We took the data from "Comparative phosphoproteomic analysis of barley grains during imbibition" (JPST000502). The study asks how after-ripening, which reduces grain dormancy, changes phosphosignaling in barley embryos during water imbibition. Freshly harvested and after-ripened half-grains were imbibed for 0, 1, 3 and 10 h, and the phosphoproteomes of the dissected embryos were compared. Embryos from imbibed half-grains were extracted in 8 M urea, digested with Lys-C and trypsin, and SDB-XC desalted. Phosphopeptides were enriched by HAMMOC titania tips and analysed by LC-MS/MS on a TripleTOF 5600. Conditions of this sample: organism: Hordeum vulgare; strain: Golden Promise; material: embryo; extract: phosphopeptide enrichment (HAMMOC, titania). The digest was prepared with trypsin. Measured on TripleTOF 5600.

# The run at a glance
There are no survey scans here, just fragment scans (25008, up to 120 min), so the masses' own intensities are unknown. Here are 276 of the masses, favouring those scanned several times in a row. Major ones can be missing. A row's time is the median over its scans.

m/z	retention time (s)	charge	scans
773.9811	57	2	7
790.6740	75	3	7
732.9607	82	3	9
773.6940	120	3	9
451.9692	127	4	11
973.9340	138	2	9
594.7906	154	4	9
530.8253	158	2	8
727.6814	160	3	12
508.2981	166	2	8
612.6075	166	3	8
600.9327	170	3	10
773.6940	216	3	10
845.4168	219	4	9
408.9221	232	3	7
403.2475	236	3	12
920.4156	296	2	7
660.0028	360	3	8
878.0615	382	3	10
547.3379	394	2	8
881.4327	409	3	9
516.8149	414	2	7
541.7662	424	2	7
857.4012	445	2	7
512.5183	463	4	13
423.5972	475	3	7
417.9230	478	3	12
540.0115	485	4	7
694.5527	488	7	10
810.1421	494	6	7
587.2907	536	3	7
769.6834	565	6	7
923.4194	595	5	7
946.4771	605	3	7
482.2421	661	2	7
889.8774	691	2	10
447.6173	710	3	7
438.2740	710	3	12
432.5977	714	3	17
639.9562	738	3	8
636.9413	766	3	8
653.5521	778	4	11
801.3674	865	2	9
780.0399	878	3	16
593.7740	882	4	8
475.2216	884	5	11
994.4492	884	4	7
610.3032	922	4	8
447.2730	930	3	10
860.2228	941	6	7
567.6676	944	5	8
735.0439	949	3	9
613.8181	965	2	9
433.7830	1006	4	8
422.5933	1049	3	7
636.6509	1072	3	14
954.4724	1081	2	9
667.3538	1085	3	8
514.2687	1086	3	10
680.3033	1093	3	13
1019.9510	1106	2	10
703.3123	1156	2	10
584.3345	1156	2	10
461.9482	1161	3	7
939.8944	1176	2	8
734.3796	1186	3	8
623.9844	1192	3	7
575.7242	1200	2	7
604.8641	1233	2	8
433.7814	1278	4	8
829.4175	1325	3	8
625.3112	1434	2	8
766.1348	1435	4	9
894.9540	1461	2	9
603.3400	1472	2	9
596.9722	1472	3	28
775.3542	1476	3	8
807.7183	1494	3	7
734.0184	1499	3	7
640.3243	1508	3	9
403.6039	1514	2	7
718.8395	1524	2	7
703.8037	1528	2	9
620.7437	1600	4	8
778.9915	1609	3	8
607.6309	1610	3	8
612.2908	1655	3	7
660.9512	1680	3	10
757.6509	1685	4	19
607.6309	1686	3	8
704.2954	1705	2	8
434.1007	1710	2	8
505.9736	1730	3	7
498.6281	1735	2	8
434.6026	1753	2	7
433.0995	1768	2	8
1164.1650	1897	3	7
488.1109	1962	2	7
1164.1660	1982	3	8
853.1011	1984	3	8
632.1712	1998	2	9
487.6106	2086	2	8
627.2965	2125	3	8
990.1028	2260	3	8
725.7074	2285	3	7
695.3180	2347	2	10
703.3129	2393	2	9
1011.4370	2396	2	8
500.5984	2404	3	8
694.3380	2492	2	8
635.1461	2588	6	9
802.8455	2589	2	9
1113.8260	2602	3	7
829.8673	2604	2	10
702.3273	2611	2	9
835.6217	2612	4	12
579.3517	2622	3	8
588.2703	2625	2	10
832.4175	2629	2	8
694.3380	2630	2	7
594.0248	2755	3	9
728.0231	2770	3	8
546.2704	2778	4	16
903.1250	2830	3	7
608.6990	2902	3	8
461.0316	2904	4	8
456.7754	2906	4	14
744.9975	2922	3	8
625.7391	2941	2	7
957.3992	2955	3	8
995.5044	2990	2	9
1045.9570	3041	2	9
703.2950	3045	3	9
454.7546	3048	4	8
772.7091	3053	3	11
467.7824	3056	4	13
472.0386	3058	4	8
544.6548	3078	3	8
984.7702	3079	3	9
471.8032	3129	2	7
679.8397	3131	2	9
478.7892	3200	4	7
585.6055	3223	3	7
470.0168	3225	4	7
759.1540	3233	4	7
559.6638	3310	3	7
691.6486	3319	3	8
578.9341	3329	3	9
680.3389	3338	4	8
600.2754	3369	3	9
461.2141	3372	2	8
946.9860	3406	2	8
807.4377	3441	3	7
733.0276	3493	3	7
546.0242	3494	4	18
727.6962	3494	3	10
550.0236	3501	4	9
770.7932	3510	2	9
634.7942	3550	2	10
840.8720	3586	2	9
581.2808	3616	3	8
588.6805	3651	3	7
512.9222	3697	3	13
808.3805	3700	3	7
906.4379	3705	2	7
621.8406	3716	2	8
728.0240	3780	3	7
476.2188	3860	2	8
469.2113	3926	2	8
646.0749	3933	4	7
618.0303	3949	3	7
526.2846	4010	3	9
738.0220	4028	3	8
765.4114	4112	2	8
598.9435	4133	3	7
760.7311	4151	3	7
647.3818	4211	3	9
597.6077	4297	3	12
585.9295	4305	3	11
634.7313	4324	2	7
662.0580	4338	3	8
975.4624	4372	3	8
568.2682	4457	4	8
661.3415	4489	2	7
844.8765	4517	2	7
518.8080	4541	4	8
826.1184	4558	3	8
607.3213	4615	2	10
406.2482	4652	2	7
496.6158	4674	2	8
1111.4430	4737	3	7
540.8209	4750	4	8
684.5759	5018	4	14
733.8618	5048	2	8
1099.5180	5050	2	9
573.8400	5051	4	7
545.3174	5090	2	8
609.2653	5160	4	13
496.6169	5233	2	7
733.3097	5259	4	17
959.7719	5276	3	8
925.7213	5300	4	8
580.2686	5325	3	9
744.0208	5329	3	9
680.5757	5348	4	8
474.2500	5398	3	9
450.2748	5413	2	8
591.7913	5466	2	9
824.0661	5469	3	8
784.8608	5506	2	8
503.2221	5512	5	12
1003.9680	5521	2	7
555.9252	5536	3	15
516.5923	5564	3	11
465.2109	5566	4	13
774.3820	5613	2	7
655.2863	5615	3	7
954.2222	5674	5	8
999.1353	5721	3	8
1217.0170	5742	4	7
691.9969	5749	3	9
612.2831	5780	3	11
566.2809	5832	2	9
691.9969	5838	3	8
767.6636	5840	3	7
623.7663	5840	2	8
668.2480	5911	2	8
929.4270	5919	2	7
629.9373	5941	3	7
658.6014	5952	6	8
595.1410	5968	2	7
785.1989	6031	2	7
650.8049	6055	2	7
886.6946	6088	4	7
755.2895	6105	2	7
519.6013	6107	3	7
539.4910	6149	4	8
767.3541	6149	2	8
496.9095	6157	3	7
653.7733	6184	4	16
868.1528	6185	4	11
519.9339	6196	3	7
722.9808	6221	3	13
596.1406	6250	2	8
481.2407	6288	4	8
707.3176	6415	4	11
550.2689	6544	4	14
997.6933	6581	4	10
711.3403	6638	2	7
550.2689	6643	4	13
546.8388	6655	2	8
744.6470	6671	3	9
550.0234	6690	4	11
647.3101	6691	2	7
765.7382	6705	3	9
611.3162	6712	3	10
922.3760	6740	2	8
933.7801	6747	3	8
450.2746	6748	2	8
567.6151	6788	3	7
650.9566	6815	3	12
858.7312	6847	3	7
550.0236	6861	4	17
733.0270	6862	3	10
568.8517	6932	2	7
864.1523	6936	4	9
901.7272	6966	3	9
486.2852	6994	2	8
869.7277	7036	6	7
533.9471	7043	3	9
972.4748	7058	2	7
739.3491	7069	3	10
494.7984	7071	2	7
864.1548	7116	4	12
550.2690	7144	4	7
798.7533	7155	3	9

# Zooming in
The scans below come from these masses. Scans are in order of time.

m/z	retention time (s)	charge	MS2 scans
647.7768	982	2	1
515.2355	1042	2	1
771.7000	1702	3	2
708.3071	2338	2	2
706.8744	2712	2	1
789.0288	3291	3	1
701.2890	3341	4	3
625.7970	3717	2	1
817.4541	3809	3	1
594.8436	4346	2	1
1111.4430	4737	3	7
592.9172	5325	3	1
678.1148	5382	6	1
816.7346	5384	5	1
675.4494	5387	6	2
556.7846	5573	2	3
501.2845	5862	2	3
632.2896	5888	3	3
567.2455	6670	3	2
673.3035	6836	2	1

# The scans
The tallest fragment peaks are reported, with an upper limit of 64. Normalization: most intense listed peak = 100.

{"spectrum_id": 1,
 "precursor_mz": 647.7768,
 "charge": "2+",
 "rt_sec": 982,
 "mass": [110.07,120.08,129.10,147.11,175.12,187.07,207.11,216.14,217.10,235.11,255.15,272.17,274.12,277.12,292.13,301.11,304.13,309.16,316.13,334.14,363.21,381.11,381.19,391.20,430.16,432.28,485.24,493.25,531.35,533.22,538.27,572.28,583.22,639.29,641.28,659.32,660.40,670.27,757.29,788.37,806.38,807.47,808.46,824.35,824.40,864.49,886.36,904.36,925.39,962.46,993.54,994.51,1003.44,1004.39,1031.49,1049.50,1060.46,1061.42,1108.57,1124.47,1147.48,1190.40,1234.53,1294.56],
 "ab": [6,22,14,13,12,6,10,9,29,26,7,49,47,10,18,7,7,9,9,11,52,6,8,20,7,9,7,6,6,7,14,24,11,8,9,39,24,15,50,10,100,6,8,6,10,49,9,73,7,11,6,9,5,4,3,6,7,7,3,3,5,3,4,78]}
Putative peptide: FSGVFSSSGS[Phospho]PR 85% or FSGVFSSS[Phospho]GSPR 10%
Fragment matches (best match): y1 175.12, y2 272.17, y5 583.22, y6 670.27, y7 757.29, y8 904.36, y9 1003.44, y10 1060.46, y11 1147.48, b3 292.13, b4 391.20, b5 538.27, y2-NH3 255.15, y6-H3PO4 572.28, y7-H3PO4 659.32, y8-H3PO4 806.38, y8-H2O 886.36, y10-H3PO4 962.46, y11-H3PO4 1049.50, b2-H2O 217.10, b3-H2O 274.12, b10-H3PO4 925.39, a2 207.11, immonium F 120.08

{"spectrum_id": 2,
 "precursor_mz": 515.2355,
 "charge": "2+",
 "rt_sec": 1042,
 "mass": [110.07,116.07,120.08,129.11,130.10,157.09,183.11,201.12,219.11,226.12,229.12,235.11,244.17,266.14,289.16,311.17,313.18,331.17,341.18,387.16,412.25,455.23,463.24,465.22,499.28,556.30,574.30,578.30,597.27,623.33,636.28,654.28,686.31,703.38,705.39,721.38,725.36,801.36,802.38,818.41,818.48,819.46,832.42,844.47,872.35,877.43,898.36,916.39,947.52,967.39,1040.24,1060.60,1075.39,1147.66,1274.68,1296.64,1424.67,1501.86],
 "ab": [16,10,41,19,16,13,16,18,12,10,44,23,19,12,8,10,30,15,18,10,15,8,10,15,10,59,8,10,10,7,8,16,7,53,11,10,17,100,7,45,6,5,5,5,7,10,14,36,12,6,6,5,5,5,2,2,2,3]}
Putative peptide: LDFGSVS[Phospho]PK 99%
Fragment matches: y2 244.17, y5 597.27, y6 654.28, y7 801.36, y8 916.39, b2 229.12, y4-H3PO4 412.25, y6-H3PO4 556.30, y6-H2O 636.28, y7-H3PO4 703.38, y8-H3PO4 818.41, a2 201.12, immonium F 120.08

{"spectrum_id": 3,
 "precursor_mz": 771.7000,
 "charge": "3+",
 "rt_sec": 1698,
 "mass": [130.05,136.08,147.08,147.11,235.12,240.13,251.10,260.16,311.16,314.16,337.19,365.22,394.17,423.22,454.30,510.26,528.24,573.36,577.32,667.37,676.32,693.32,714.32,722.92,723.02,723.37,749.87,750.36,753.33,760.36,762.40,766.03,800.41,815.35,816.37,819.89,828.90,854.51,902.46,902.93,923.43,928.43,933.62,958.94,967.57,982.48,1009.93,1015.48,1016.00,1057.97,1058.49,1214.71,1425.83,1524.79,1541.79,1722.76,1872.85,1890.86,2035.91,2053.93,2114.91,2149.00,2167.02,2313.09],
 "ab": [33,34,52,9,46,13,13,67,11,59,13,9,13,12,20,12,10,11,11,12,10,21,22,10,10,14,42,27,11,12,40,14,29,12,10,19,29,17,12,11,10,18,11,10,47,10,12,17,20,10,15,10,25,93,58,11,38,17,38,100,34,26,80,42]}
Putative peptide: HPPPPSTGDRDLDITGM[Oxidation]SYIQ 90%
Fragment matches: y1 147.08, y2 260.16, y3 423.22, y4 510.26, y6 714.32, y7 815.35, y8 928.43, b2 235.12, b13(2+) 693.32, b14(2+) 749.87, b15(2+) 800.41, b16(2+) 828.90, b18 1890.86, b19 2053.93, b20 2167.02, y1-NH3 130.05, b3-H2O 314.16, b16-H2O(2+) 819.89, b18-H2O 1872.85, b19-H2O 2035.91, b20-H2O 2149.00, prec-CH4SO(3+) 750.36, prec-NH3(3+) 766.03, prec 2313.09, int(SY) 251.10, immonium Y 136.08

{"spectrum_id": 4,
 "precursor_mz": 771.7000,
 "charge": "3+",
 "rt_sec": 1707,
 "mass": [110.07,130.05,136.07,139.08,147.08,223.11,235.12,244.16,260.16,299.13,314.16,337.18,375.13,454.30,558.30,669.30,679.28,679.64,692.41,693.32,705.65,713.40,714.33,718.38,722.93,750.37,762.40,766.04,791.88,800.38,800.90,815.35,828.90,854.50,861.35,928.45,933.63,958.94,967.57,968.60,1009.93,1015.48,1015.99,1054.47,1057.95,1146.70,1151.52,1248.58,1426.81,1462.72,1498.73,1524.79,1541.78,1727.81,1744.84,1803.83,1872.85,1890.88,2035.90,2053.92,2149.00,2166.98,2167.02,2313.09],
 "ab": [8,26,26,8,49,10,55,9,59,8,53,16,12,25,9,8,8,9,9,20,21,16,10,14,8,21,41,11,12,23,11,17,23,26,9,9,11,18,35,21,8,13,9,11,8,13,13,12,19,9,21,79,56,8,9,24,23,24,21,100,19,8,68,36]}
Same precursor as scan 3 and at about the same time. Recurring here: that scan's b16(2+), b18, b19, b20, y1, y2, y7 and y8.
Putative peptide: HPPPPSTGDRDLDITGM[Oxidation]SYIQ 99%
Fragment matches: y1 147.08, y2 260.16, y7 815.35, y8 928.45, y12(2+) 714.33, b2 235.12, b13(2+) 693.32, b14 1498.73, b15(2+) 800.38, b16(2+) 828.90, b17 1803.83, b18 1890.88, b19 2053.92, b20 2167.02, y1-NH3 130.05, b3-H2O 314.16, b15-NH3(2+) 791.88, b18-H2O 1872.85, b19-H2O 2035.90, b20-H2O 2149.00, prec-CH4SO(3+) 750.37, prec-NH3(3+) 766.04, prec 2313.09, immonium H 110.07, immonium Y 136.07

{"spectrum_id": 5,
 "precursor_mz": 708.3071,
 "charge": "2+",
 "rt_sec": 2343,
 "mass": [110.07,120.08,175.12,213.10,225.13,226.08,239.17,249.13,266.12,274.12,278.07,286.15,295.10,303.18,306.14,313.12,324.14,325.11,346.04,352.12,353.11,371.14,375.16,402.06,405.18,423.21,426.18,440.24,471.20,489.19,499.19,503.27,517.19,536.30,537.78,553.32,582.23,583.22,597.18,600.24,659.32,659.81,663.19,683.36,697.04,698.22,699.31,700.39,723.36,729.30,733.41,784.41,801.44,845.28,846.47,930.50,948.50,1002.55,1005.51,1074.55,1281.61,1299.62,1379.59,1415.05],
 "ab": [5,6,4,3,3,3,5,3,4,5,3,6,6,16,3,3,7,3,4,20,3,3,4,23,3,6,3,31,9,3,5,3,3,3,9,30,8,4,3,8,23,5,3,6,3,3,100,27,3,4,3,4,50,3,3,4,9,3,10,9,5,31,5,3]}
Putative peptide: ENS[Phospho]GFTFLHQR 99%
Fragment matches: y1 175.12, y2 303.18, y3 440.24, y4 553.32, y5 700.39, y6 801.44, y7 948.50, y8 1005.51, y8(2+) 503.27, y2-NH3 286.15, y3-NH3 423.21, y4-NH3 536.30, y5-NH3 683.36, y6-NH3 784.41, y7-H2O 930.50, y9-H3PO4 1074.55, y9-H3PO4(2+) 537.78, b2-H2O 226.08, b3-H3PO4 313.12, b5-H2O 597.18, b6-H2O 698.22, b7-H2O 845.28, prec-H3PO4(2+) 659.32, prec-H2O(2+) 699.31, int(GFT) 306.14, immonium H 110.07, immonium F 120.08

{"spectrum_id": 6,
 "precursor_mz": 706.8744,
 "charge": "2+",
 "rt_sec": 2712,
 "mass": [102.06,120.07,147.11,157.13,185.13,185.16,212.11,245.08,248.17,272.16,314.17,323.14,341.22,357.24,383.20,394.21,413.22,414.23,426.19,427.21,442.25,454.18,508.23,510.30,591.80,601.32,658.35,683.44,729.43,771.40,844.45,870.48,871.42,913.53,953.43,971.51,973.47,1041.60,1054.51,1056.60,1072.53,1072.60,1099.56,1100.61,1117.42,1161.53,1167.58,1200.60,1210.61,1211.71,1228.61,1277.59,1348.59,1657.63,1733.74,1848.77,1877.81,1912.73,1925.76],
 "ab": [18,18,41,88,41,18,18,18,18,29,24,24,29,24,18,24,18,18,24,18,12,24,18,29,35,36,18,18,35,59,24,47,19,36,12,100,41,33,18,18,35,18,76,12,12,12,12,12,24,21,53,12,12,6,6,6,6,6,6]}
Putative peptide: ALEGATVNFTYVK 99%
Fragment matches: y1 147.11, y4 510.30, y6 771.40, y7 870.48, y8 971.51, y11 1228.61, b2 185.13, b3 314.17, b11 1167.58, y11-H2O 1210.61, a2 157.13, int(ATV) 272.16, immonium E 102.06

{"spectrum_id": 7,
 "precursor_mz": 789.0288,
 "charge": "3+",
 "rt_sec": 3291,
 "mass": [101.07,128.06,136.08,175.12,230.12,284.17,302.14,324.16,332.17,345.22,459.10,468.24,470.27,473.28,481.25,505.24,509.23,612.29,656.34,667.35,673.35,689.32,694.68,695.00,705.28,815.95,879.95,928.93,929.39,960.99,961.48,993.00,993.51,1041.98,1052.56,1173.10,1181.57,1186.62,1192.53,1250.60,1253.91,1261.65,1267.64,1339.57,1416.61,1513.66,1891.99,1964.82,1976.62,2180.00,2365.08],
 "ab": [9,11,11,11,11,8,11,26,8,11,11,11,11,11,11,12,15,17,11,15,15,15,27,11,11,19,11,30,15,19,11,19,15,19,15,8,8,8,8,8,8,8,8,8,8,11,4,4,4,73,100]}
Putative peptide: GGAPPEPM[Oxidation]PVFM[Oxidation]S[Phospho]LRPEDVAR 85%
Fragment matches: y1 175.12, y3 345.22, y15(2+) 928.93, y17(2+) 1041.98, y18 2180.00, b6 509.23, y15-H3PO4(2+) 879.95, y17-H3PO4(2+) 993.00, b8-CH4SO 689.32, prec 2365.08

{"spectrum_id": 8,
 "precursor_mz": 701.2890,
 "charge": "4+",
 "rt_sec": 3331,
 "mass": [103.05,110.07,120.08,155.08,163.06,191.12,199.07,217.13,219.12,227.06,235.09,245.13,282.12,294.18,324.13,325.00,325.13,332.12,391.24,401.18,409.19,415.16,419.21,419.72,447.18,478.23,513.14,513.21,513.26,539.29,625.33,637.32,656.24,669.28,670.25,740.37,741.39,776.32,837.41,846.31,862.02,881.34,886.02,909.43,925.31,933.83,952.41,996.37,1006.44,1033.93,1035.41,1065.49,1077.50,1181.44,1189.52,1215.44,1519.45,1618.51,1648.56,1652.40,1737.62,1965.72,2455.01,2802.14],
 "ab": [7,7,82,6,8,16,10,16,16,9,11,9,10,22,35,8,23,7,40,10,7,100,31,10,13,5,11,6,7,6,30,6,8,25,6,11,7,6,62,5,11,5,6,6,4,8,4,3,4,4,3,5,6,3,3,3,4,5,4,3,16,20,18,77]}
Putative peptide: FAEDC[Glutathione]DDHDRVEEVPDSFPFK 75%
Fragment matches: y2 294.18, y3 391.24, y5 625.33, y6 740.37, y7 837.41, y7(2+) 419.21, y18 2455.01, y19(3+) 862.02, b2 219.12, b12 1737.62, b13(2+) 933.83, b14 1965.72, b20(3+) 886.02, b13-NH3(2+) 925.31, a2 191.12, prec 2802.14, int(FP-CO) 217.13, int(FP) 245.13, immonium F 120.08

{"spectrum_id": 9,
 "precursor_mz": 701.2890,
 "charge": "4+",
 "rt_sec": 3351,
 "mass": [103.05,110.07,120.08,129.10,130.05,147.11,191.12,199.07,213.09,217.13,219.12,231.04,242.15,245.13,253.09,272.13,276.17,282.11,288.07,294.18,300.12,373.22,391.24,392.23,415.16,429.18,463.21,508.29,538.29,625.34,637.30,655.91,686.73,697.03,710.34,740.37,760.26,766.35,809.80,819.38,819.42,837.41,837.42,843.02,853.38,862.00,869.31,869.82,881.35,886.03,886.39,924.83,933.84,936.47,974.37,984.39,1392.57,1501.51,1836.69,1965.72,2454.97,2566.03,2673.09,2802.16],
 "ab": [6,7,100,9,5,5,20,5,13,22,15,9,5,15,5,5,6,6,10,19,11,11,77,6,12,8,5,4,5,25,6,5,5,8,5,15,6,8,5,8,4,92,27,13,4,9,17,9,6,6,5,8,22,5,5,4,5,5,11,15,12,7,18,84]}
Putative peptide: FAEDC[Glutathione]DDHDRVEEVPDSFPFK 75%
Fragment matches: y1 147.11, y2 294.18, y3 391.24, y4 538.29, y5 625.34, y6 740.37, y7 837.41, y8 936.47, y18 2454.97, y19(3+) 862.00, b2 219.12, b12(2+) 869.31, b13(2+) 933.84, b14 1965.72, b14(3+) 655.91, b20(3+) 886.03, y1-H2O 129.10, y2-H2O 276.17, y19-H2O 2566.03, b13-H2O(2+) 924.83, b14-H2O(2+) 974.37, a2 191.12, prec-NH3(4+) 697.03, int(PD) 213.09, int(PDS) 300.12, immonium H 110.07, immonium F 120.08

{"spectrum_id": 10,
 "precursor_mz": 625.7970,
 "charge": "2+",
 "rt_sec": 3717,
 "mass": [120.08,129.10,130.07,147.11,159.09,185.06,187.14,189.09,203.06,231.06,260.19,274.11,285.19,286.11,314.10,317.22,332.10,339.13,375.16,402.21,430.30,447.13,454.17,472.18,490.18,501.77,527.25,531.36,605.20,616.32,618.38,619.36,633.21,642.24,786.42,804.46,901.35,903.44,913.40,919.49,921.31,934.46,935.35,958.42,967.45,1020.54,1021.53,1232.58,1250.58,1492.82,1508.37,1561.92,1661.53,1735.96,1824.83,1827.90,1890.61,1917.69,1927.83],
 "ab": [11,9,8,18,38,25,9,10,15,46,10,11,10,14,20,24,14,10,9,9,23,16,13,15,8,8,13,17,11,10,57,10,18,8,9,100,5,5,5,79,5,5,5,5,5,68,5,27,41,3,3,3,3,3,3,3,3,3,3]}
Putative peptide: DDTDWSTLGLK 99%
Fragment matches: y1 147.11, y2 260.19, y3 317.22, y4 430.30, y5 531.36, y6 618.38, y7 804.46, y8 919.49, y9 1020.54, b2 231.06, b3 332.10, b4 447.13, b5 633.21, y1-H2O 129.10, y9-H2O(2+) 501.77, b3-H2O 314.10, a2 203.06, prec 1250.58, int(ST) 189.09, immonium W 159.09

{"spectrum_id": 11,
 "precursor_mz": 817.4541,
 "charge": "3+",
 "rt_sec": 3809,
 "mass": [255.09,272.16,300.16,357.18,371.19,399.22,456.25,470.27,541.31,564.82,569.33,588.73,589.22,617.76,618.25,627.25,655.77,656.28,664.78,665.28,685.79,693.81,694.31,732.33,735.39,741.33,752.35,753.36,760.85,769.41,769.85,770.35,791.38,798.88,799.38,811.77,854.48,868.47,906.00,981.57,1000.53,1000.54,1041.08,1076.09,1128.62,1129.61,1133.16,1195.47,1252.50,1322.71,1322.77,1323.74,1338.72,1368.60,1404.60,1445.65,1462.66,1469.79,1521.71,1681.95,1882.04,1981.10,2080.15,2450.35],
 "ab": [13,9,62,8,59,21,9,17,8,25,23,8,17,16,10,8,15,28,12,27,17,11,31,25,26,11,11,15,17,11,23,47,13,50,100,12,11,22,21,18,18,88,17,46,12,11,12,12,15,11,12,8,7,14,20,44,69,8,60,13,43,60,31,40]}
Putative peptide: DAIAVVAEVLNQVKPEEITGVAGK 90%
Fragment matches: y10 1000.53, y11 1128.62, y11(2+) 564.82, y14 1469.79, y14(2+) 735.39, y16 1681.95, y17(2+) 906.00, y18 1882.04, y19 1981.10, y20 2080.15, y21(2+) 1076.09, b3 300.16, b4 371.19, b5 470.27, b6 569.33, b8 769.41, b9 868.47, b10 981.57, b13 1322.71, y13-NH3 1338.72, a3 272.16, prec-NH3(3+) 811.77, prec 2450.35, int(VVAE) 399.22, int(EVLN) 456.25

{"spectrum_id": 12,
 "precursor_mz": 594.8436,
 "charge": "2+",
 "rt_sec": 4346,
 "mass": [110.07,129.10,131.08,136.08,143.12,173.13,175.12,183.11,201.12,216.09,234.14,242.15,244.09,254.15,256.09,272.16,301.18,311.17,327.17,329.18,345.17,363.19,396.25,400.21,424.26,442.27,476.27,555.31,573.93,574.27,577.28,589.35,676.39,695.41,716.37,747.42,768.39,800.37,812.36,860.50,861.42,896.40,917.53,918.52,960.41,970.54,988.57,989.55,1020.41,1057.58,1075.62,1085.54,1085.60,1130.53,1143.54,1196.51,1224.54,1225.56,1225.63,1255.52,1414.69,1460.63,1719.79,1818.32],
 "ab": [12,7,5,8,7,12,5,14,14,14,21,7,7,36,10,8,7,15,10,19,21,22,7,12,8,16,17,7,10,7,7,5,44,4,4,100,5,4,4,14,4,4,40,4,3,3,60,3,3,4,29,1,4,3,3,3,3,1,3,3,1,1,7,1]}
Putative peptide: LSAGIASILESK 99%
Fragment matches: y2 234.14, y3 363.19, y4 476.27, y5 589.35, y6 676.39, y7 747.42, y8 860.50, y9 917.53, y10 988.57, y11 1075.62, b3 272.16, b4 329.18, b5 442.27, y1-H2O 129.10, y3-H2O 345.17, y11-H2O 1057.58, b2-H2O 183.11, b3-H2O 254.15, b4-H2O 311.17, b5-H2O 424.26, b8-H2O 695.41, a4 301.18

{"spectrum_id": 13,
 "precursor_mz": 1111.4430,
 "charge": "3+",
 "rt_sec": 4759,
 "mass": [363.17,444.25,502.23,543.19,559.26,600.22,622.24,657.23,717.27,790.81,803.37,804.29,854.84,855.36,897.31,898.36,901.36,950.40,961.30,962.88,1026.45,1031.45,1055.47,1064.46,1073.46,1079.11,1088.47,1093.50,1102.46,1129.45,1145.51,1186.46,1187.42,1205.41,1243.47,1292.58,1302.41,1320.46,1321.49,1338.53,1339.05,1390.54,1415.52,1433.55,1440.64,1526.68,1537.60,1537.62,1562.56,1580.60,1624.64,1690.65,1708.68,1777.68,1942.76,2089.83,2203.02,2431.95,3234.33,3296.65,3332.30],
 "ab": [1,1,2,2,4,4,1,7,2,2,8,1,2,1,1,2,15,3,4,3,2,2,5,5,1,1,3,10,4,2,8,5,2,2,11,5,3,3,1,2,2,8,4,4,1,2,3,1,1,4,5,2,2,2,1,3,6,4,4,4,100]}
Putative peptide: EGM[Oxidation]GGGGM[Oxidation]HDPFDIFQSFFGGGGNPFGGGGS[Phospho]SR 50% or EGM[Oxidation]GGGGM[Oxidation]HDPFDIFQSFFGGGGNPFGGGGSS[Phospho]R 45%
Fragment matches (best match): y5 543.19, y6 600.22, y7 657.23, y8 804.29, y9 901.36, y12 1129.45, y13 1186.46, y14 1243.47, y14(2+) 622.24, y15 1390.54, y16 1537.62, y17 1624.64, y19(2+) 950.40, y21(2+) 1064.46, b10 961.30, b12 1205.41, b13 1320.46, b14 1433.55, b14(2+) 717.27, b15 1580.60, b15(2+) 790.81, b16 1708.68, b16(2+) 854.84, b17(2+) 898.36, b18 1942.76, b19 2089.83, b21(2+) 1102.46, b24 2431.95, b26(2+) 1338.53, y6-H3PO4 502.23, y7-H3PO4 559.26, y9-H3PO4 803.37, y12-H3PO4 1031.45, y13-H3PO4 1088.47, y14-H3PO4 1145.51, y15-H3PO4 1292.58, y17-H3PO4 1526.68, b10-CH4SO 897.31, b12-H2O 1187.42, b14-H2O 1415.52, b16-H2O 1690.65, b17-H2O 1777.68, b18-H2O(2+) 962.88, prec 3332.30

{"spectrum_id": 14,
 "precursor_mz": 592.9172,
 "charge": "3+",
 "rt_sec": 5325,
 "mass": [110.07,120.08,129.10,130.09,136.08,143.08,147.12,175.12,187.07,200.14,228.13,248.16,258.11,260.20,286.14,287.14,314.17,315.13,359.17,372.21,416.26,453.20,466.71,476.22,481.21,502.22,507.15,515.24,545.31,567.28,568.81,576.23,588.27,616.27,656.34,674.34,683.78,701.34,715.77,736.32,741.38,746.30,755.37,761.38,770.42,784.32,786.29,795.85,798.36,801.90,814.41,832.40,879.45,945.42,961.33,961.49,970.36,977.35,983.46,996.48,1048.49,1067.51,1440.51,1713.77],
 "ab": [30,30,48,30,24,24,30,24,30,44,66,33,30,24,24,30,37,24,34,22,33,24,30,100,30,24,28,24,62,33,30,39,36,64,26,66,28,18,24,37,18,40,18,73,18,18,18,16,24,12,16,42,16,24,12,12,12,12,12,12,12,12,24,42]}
Putative peptide: SS[Phospho]METEASLSEELQR 30% or SSMET[Phospho]EASLSEELQR 25% or S[Phospho]SMETEASLSEELQR 25% or SSMETEAS[Phospho]LSEELQR 10%
Fragment matches (best match): y1 175.12, y3 416.26, y4 545.31, y5 674.34, y6 761.38, y8 961.49, y5-H2O 656.34

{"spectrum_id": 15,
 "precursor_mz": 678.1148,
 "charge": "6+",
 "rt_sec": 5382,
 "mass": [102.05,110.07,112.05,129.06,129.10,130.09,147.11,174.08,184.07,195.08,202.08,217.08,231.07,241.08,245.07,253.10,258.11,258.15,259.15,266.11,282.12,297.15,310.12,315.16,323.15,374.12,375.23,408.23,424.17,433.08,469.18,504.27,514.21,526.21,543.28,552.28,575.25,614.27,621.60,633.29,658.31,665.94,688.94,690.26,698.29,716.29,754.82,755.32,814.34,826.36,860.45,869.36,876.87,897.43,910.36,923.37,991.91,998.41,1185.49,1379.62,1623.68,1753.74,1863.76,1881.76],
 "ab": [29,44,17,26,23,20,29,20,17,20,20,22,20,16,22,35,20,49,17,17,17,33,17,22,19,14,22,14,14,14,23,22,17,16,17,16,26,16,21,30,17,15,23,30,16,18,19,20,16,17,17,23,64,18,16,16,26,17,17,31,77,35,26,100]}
Putative peptide: NSIAGHGHDHDHGQDTGGSNSTEEDEDDAAM[Oxidation]REAEVEK 90%
Fragment matches: y1 147.11, y3 375.23, y4 504.27, y7 860.45, y12 1379.62, y13(2+) 754.82, y14 1623.68, y15(2+) 876.87, y16 1881.76, y17(2+) 991.91, y25(3+) 910.36, b2 202.08, b3 315.16, b24(3+) 814.34, y1-NH3 130.09, y2-H2O 258.15, b3-H2O 297.15, b19-NH3 1863.76, a2 174.08, int(AG) 129.06, int(DT) 217.08, int(HGQ) 323.15, immonium H 110.07

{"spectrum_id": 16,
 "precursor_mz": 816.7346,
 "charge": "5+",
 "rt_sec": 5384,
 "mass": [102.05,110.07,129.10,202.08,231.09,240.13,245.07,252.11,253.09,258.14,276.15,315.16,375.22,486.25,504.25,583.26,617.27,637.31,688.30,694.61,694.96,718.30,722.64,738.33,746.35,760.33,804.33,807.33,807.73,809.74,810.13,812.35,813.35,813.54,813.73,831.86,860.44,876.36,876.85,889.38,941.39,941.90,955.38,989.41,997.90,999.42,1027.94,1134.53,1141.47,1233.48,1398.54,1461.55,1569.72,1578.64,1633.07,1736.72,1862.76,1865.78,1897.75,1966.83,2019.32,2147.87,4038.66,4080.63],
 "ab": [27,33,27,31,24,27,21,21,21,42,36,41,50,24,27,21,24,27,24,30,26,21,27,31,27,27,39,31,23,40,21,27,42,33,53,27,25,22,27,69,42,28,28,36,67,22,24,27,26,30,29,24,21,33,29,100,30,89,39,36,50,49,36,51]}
Putative peptide: unassigned

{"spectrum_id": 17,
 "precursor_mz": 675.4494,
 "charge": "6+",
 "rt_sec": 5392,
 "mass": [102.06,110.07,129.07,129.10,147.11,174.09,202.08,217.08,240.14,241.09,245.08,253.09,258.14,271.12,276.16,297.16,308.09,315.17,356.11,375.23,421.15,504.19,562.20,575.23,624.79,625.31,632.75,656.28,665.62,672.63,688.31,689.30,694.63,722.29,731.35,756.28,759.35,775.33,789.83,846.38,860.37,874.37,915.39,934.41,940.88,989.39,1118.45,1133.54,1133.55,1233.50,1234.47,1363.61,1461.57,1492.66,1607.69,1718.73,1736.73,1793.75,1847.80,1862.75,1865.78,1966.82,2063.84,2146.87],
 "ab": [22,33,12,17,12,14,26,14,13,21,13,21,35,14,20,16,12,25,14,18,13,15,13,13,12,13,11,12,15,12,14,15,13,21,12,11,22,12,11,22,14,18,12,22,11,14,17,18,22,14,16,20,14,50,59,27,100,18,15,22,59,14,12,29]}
Against scan 15, the neutral mass is about 15.99 Da lighter. Recurring here: scan 15's b2, b3, y1 and y3. Moved by the same mass: that scan's y12 to 1363.61, y14 to 1607.69, y16 to 1865.78.
Putative peptide: NSIAGHGHDHDHGQDTGGSNSTEEDEDDAAMREAEVEK 90%
Fragment matches: y1 147.11, y2 276.16, y3 375.23, y10 1133.55, y11(2+) 624.79, y12 1363.61, y13 1492.66, y14 1607.69, y16 1865.78, y17 1966.82, y17(3+) 656.28, b2 202.08, b3 315.17, b15(2+) 789.83, b17 1736.73, b18 1793.75, b19(2+) 940.88, b20(3+) 665.62, b21(3+) 694.63, y2-H2O 258.14, y15-NH3(2+) 860.37, b3-H2O 297.16, b17-H2O 1718.73, b19-H2O 1862.75, b20-NH3(2+) 989.39, b21-H2O 2063.84, a2 174.09, int(AG) 129.07, int(ED) 245.08, immonium E 102.06, immonium H 110.07

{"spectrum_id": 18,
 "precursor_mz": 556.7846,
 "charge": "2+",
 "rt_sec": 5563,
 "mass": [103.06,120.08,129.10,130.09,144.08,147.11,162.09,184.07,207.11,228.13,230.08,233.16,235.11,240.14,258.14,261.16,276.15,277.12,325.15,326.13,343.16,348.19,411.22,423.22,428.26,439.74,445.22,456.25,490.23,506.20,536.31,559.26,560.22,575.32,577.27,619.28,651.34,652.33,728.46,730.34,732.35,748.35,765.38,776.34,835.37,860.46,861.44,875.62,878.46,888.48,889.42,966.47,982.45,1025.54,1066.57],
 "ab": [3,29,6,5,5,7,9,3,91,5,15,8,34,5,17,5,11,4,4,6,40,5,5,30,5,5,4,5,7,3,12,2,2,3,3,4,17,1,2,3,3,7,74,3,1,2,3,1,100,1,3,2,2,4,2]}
Putative peptide: SFINDIFEK 99%
Fragment matches: y1 147.11, y2 276.15, y3 423.22, y4 536.31, y5 651.34, y6 765.38, y7 878.46, y7(2+) 439.74, y8 1025.54, b2 235.11, b3 348.19, b5 577.27, y1-H2O 129.10, y1-NH3 130.09, y2-H2O 258.14, y6-NH3 748.35, y7-H2O 860.46, y7-NH3 861.44, b5-H2O 559.26, a2 207.11, int(IN) 228.13, int(ND) 230.08, int(FI-CO) 233.16, int(FI) 261.16, int(FE) 277.12, int(IND) 343.16, int(INDI) 456.25, int(FIND) 490.23, immonium F 120.08

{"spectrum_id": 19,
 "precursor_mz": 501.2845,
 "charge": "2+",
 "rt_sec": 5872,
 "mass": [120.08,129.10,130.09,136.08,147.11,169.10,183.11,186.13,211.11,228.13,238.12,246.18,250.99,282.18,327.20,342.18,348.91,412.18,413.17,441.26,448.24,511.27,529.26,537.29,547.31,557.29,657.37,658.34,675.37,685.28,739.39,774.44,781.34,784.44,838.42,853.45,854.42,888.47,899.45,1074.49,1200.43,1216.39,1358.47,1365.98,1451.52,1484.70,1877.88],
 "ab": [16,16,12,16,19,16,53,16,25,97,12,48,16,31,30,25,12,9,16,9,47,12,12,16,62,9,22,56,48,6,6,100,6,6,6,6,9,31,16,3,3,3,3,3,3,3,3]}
Putative peptide: LNVQVSDVK 99%
Fragment matches: y2 246.18, y4 448.24, y5 547.31, y6 675.37, y7 774.44, b2 228.13, b3 327.20, y1-H2O 129.10, y1-NH3 130.09, y6-NH3 658.34, b2-NH3 211.11, b8-NH3 838.42, int(NVQ) 342.18

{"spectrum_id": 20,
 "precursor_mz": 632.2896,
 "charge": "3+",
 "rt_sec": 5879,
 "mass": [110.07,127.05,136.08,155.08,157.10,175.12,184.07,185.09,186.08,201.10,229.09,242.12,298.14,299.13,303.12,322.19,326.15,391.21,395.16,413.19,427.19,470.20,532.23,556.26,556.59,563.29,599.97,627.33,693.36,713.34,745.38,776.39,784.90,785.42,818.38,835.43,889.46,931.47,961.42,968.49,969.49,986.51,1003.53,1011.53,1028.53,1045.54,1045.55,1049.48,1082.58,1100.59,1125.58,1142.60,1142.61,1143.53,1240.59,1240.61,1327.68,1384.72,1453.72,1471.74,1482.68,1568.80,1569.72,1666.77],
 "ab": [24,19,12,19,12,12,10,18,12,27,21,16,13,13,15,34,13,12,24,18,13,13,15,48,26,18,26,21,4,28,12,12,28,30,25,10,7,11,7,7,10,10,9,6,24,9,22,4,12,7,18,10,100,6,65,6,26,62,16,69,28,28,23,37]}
Putative peptide: GGGGPSGGQPPLSSNRS[Phospho]FR 80% or GGGGPSGGQPPLSS[Phospho]NRSFR 10% or GGGGPSGGQPPLS[Phospho]SNRSFR 10%
Fragment matches (best match): y1 175.12, y2 322.19, y9 1143.53, y10 1240.59, y12(2+) 713.34, y13 1482.68, y14 1569.72, y15 1666.77, b4 229.09, b5 326.15, b7 470.20, b13 1049.48, y3-H3PO4 391.21, y7-H3PO4 835.43, y9-H3PO4 1045.55, y10-H3PO4 1142.61, y12-H3PO4 1327.68, y13-H3PO4 1384.72, y14-H3PO4 1471.74, y15-H3PO4 1568.80, y15-H3PO4(2+) 784.90, b6-H2O 395.16, int(GP) 155.08, int(GGPS) 299.13, int(PSGGQ) 427.19

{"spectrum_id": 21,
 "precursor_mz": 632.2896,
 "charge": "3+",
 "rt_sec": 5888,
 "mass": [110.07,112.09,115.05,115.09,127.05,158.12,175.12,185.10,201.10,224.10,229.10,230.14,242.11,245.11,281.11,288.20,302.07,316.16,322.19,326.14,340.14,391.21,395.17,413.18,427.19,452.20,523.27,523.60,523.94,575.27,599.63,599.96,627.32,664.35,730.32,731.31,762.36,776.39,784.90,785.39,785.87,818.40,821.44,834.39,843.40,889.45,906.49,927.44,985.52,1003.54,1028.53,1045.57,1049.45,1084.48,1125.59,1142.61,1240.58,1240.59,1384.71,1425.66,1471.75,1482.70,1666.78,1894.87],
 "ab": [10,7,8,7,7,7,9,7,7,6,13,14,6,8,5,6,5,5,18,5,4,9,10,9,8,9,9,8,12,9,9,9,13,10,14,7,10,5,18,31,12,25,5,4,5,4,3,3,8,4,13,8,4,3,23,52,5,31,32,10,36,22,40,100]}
Putative peptide: GGGGPSGGQPPLSSNRS[Phospho]FR 80% or GGGGPSGGQPPLSS[Phospho]NRSFR 10% or GGGGPSGGQPPLS[Phospho]SNRSFR 10%
Fragment matches (best match): y1 175.12, y2 322.19, y10 1240.59, y12 1425.66, y13 1482.70, y15 1666.78, y16(3+) 575.27, b5 326.14, b6 413.18, y3-H3PO4 391.21, y9-H3PO4 1045.57, y9-H3PO4(2+) 523.27, y10-H3PO4 1142.61, y12-H3PO4(2+) 664.35, y13-H3PO4 1384.71, y14-H3PO4 1471.75, y15-H3PO4(2+) 784.90, b6-H2O 395.17, b7-H2O 452.20, prec-H3PO4(3+) 599.63, int(GPS) 242.11, int(PSGGQ) 427.19

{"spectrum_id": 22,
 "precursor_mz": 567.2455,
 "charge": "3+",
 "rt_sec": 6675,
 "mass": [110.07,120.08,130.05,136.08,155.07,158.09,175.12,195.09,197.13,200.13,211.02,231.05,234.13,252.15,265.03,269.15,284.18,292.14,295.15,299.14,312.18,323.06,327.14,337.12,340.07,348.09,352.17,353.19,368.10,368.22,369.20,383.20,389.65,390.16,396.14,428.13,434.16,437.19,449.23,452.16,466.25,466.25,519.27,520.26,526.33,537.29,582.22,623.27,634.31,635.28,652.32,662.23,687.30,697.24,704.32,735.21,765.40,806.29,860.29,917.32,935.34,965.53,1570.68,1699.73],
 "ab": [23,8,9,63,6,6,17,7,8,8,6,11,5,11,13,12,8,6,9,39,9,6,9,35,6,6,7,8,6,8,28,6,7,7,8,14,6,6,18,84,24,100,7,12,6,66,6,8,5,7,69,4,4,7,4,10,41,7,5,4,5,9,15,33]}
Putative peptide: YYC[Glutathione]TVIDAPGHR 90%
Fragment matches: y1 175.12, y2 312.18, y3 369.20, y4 466.25, y5 537.29, y5(2+) 269.15, y6 652.32, y7 765.40, y7(2+) 383.20, y9 965.53, y10(2+) 687.30, b2 327.14, b3 735.21, b5 935.34, y2-NH3 295.15, y3-NH3 352.17, y4-NH3 449.23, y5-NH3 520.26, y6-H2O 634.31, y6-NH3 635.28, b5-H2O 917.32, a2 299.14, prec 1699.73, int(GH) 195.09, int(PGH) 292.14, immonium H 110.07, immonium Y 136.08

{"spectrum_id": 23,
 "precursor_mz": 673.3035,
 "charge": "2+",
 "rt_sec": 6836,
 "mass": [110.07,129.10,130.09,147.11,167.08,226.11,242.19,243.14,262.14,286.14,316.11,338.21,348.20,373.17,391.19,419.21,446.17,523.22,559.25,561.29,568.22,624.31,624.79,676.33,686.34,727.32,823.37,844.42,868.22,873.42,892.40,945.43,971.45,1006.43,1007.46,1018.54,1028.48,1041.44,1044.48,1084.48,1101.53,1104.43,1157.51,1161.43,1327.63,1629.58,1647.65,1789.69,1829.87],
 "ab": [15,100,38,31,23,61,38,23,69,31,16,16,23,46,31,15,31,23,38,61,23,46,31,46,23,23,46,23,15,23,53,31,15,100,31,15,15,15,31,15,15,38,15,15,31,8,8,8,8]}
Putative peptide: LKNS[Phospho]FDGLEDK 99%
Fragment matches: y1 147.11, y2 262.14, y3 391.19, y5 561.29, y6 676.33, y7 823.37, y9 1104.43, b2 242.19, b4 523.22, b9 1084.48, y1-H2O 129.10, y1-NH3 130.09, y3-H2O 373.17, y8-H3PO4 892.40, b10-H3PO4 1101.53, prec-H3PO4(2+) 624.31

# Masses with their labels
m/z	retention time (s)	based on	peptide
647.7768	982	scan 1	FSGVFSSSGS[Phospho]PR (site uncertain)
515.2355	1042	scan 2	LDFGSVS[Phospho]PK
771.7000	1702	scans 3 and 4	HPPPPSTGDRDLDITGM[Oxidation]SYIQ
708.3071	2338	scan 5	ENS[Phospho]GFTFLHQR
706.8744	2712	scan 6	ALEGATVNFTYVK
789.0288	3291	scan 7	GGAPPEPM[Oxidation]PVFM[Oxidation]S[Phospho]LRPEDVAR
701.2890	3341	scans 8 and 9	FAEDC[Glutathione]DDHDRVEEVPDSFPFK (uncertain)
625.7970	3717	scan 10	DDTDWSTLGLK
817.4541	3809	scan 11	DAIAVVAEVLNQVKPEEITGVAGK
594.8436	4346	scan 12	LSAGIASILESK
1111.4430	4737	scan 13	EGM[Oxidation]GGGGM[Oxidation]HDPFDIFQSFFGGGGNPFGGGGS[Phospho]SR (site uncertain)
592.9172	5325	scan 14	SS[Phospho]METEASLSEELQR (site uncertain)
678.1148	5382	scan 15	NSIAGHGHDHDHGQDTGGSNSTEEDEDDAAM[Oxidation]REAEVEK
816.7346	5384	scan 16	unlabelled
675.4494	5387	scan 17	NSIAGHGHDHDHGQDTGGSNSTEEDEDDAAMREAEVEK
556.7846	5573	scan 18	SFINDIFEK
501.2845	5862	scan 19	LNVQVSDVK
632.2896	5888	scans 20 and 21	GGGGPSGGQPPLSSNRS[Phospho]FR (site uncertain)
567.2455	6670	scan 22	YYC[Glutathione]TVIDAPGHR
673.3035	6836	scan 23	LKNS[Phospho]FDGLEDK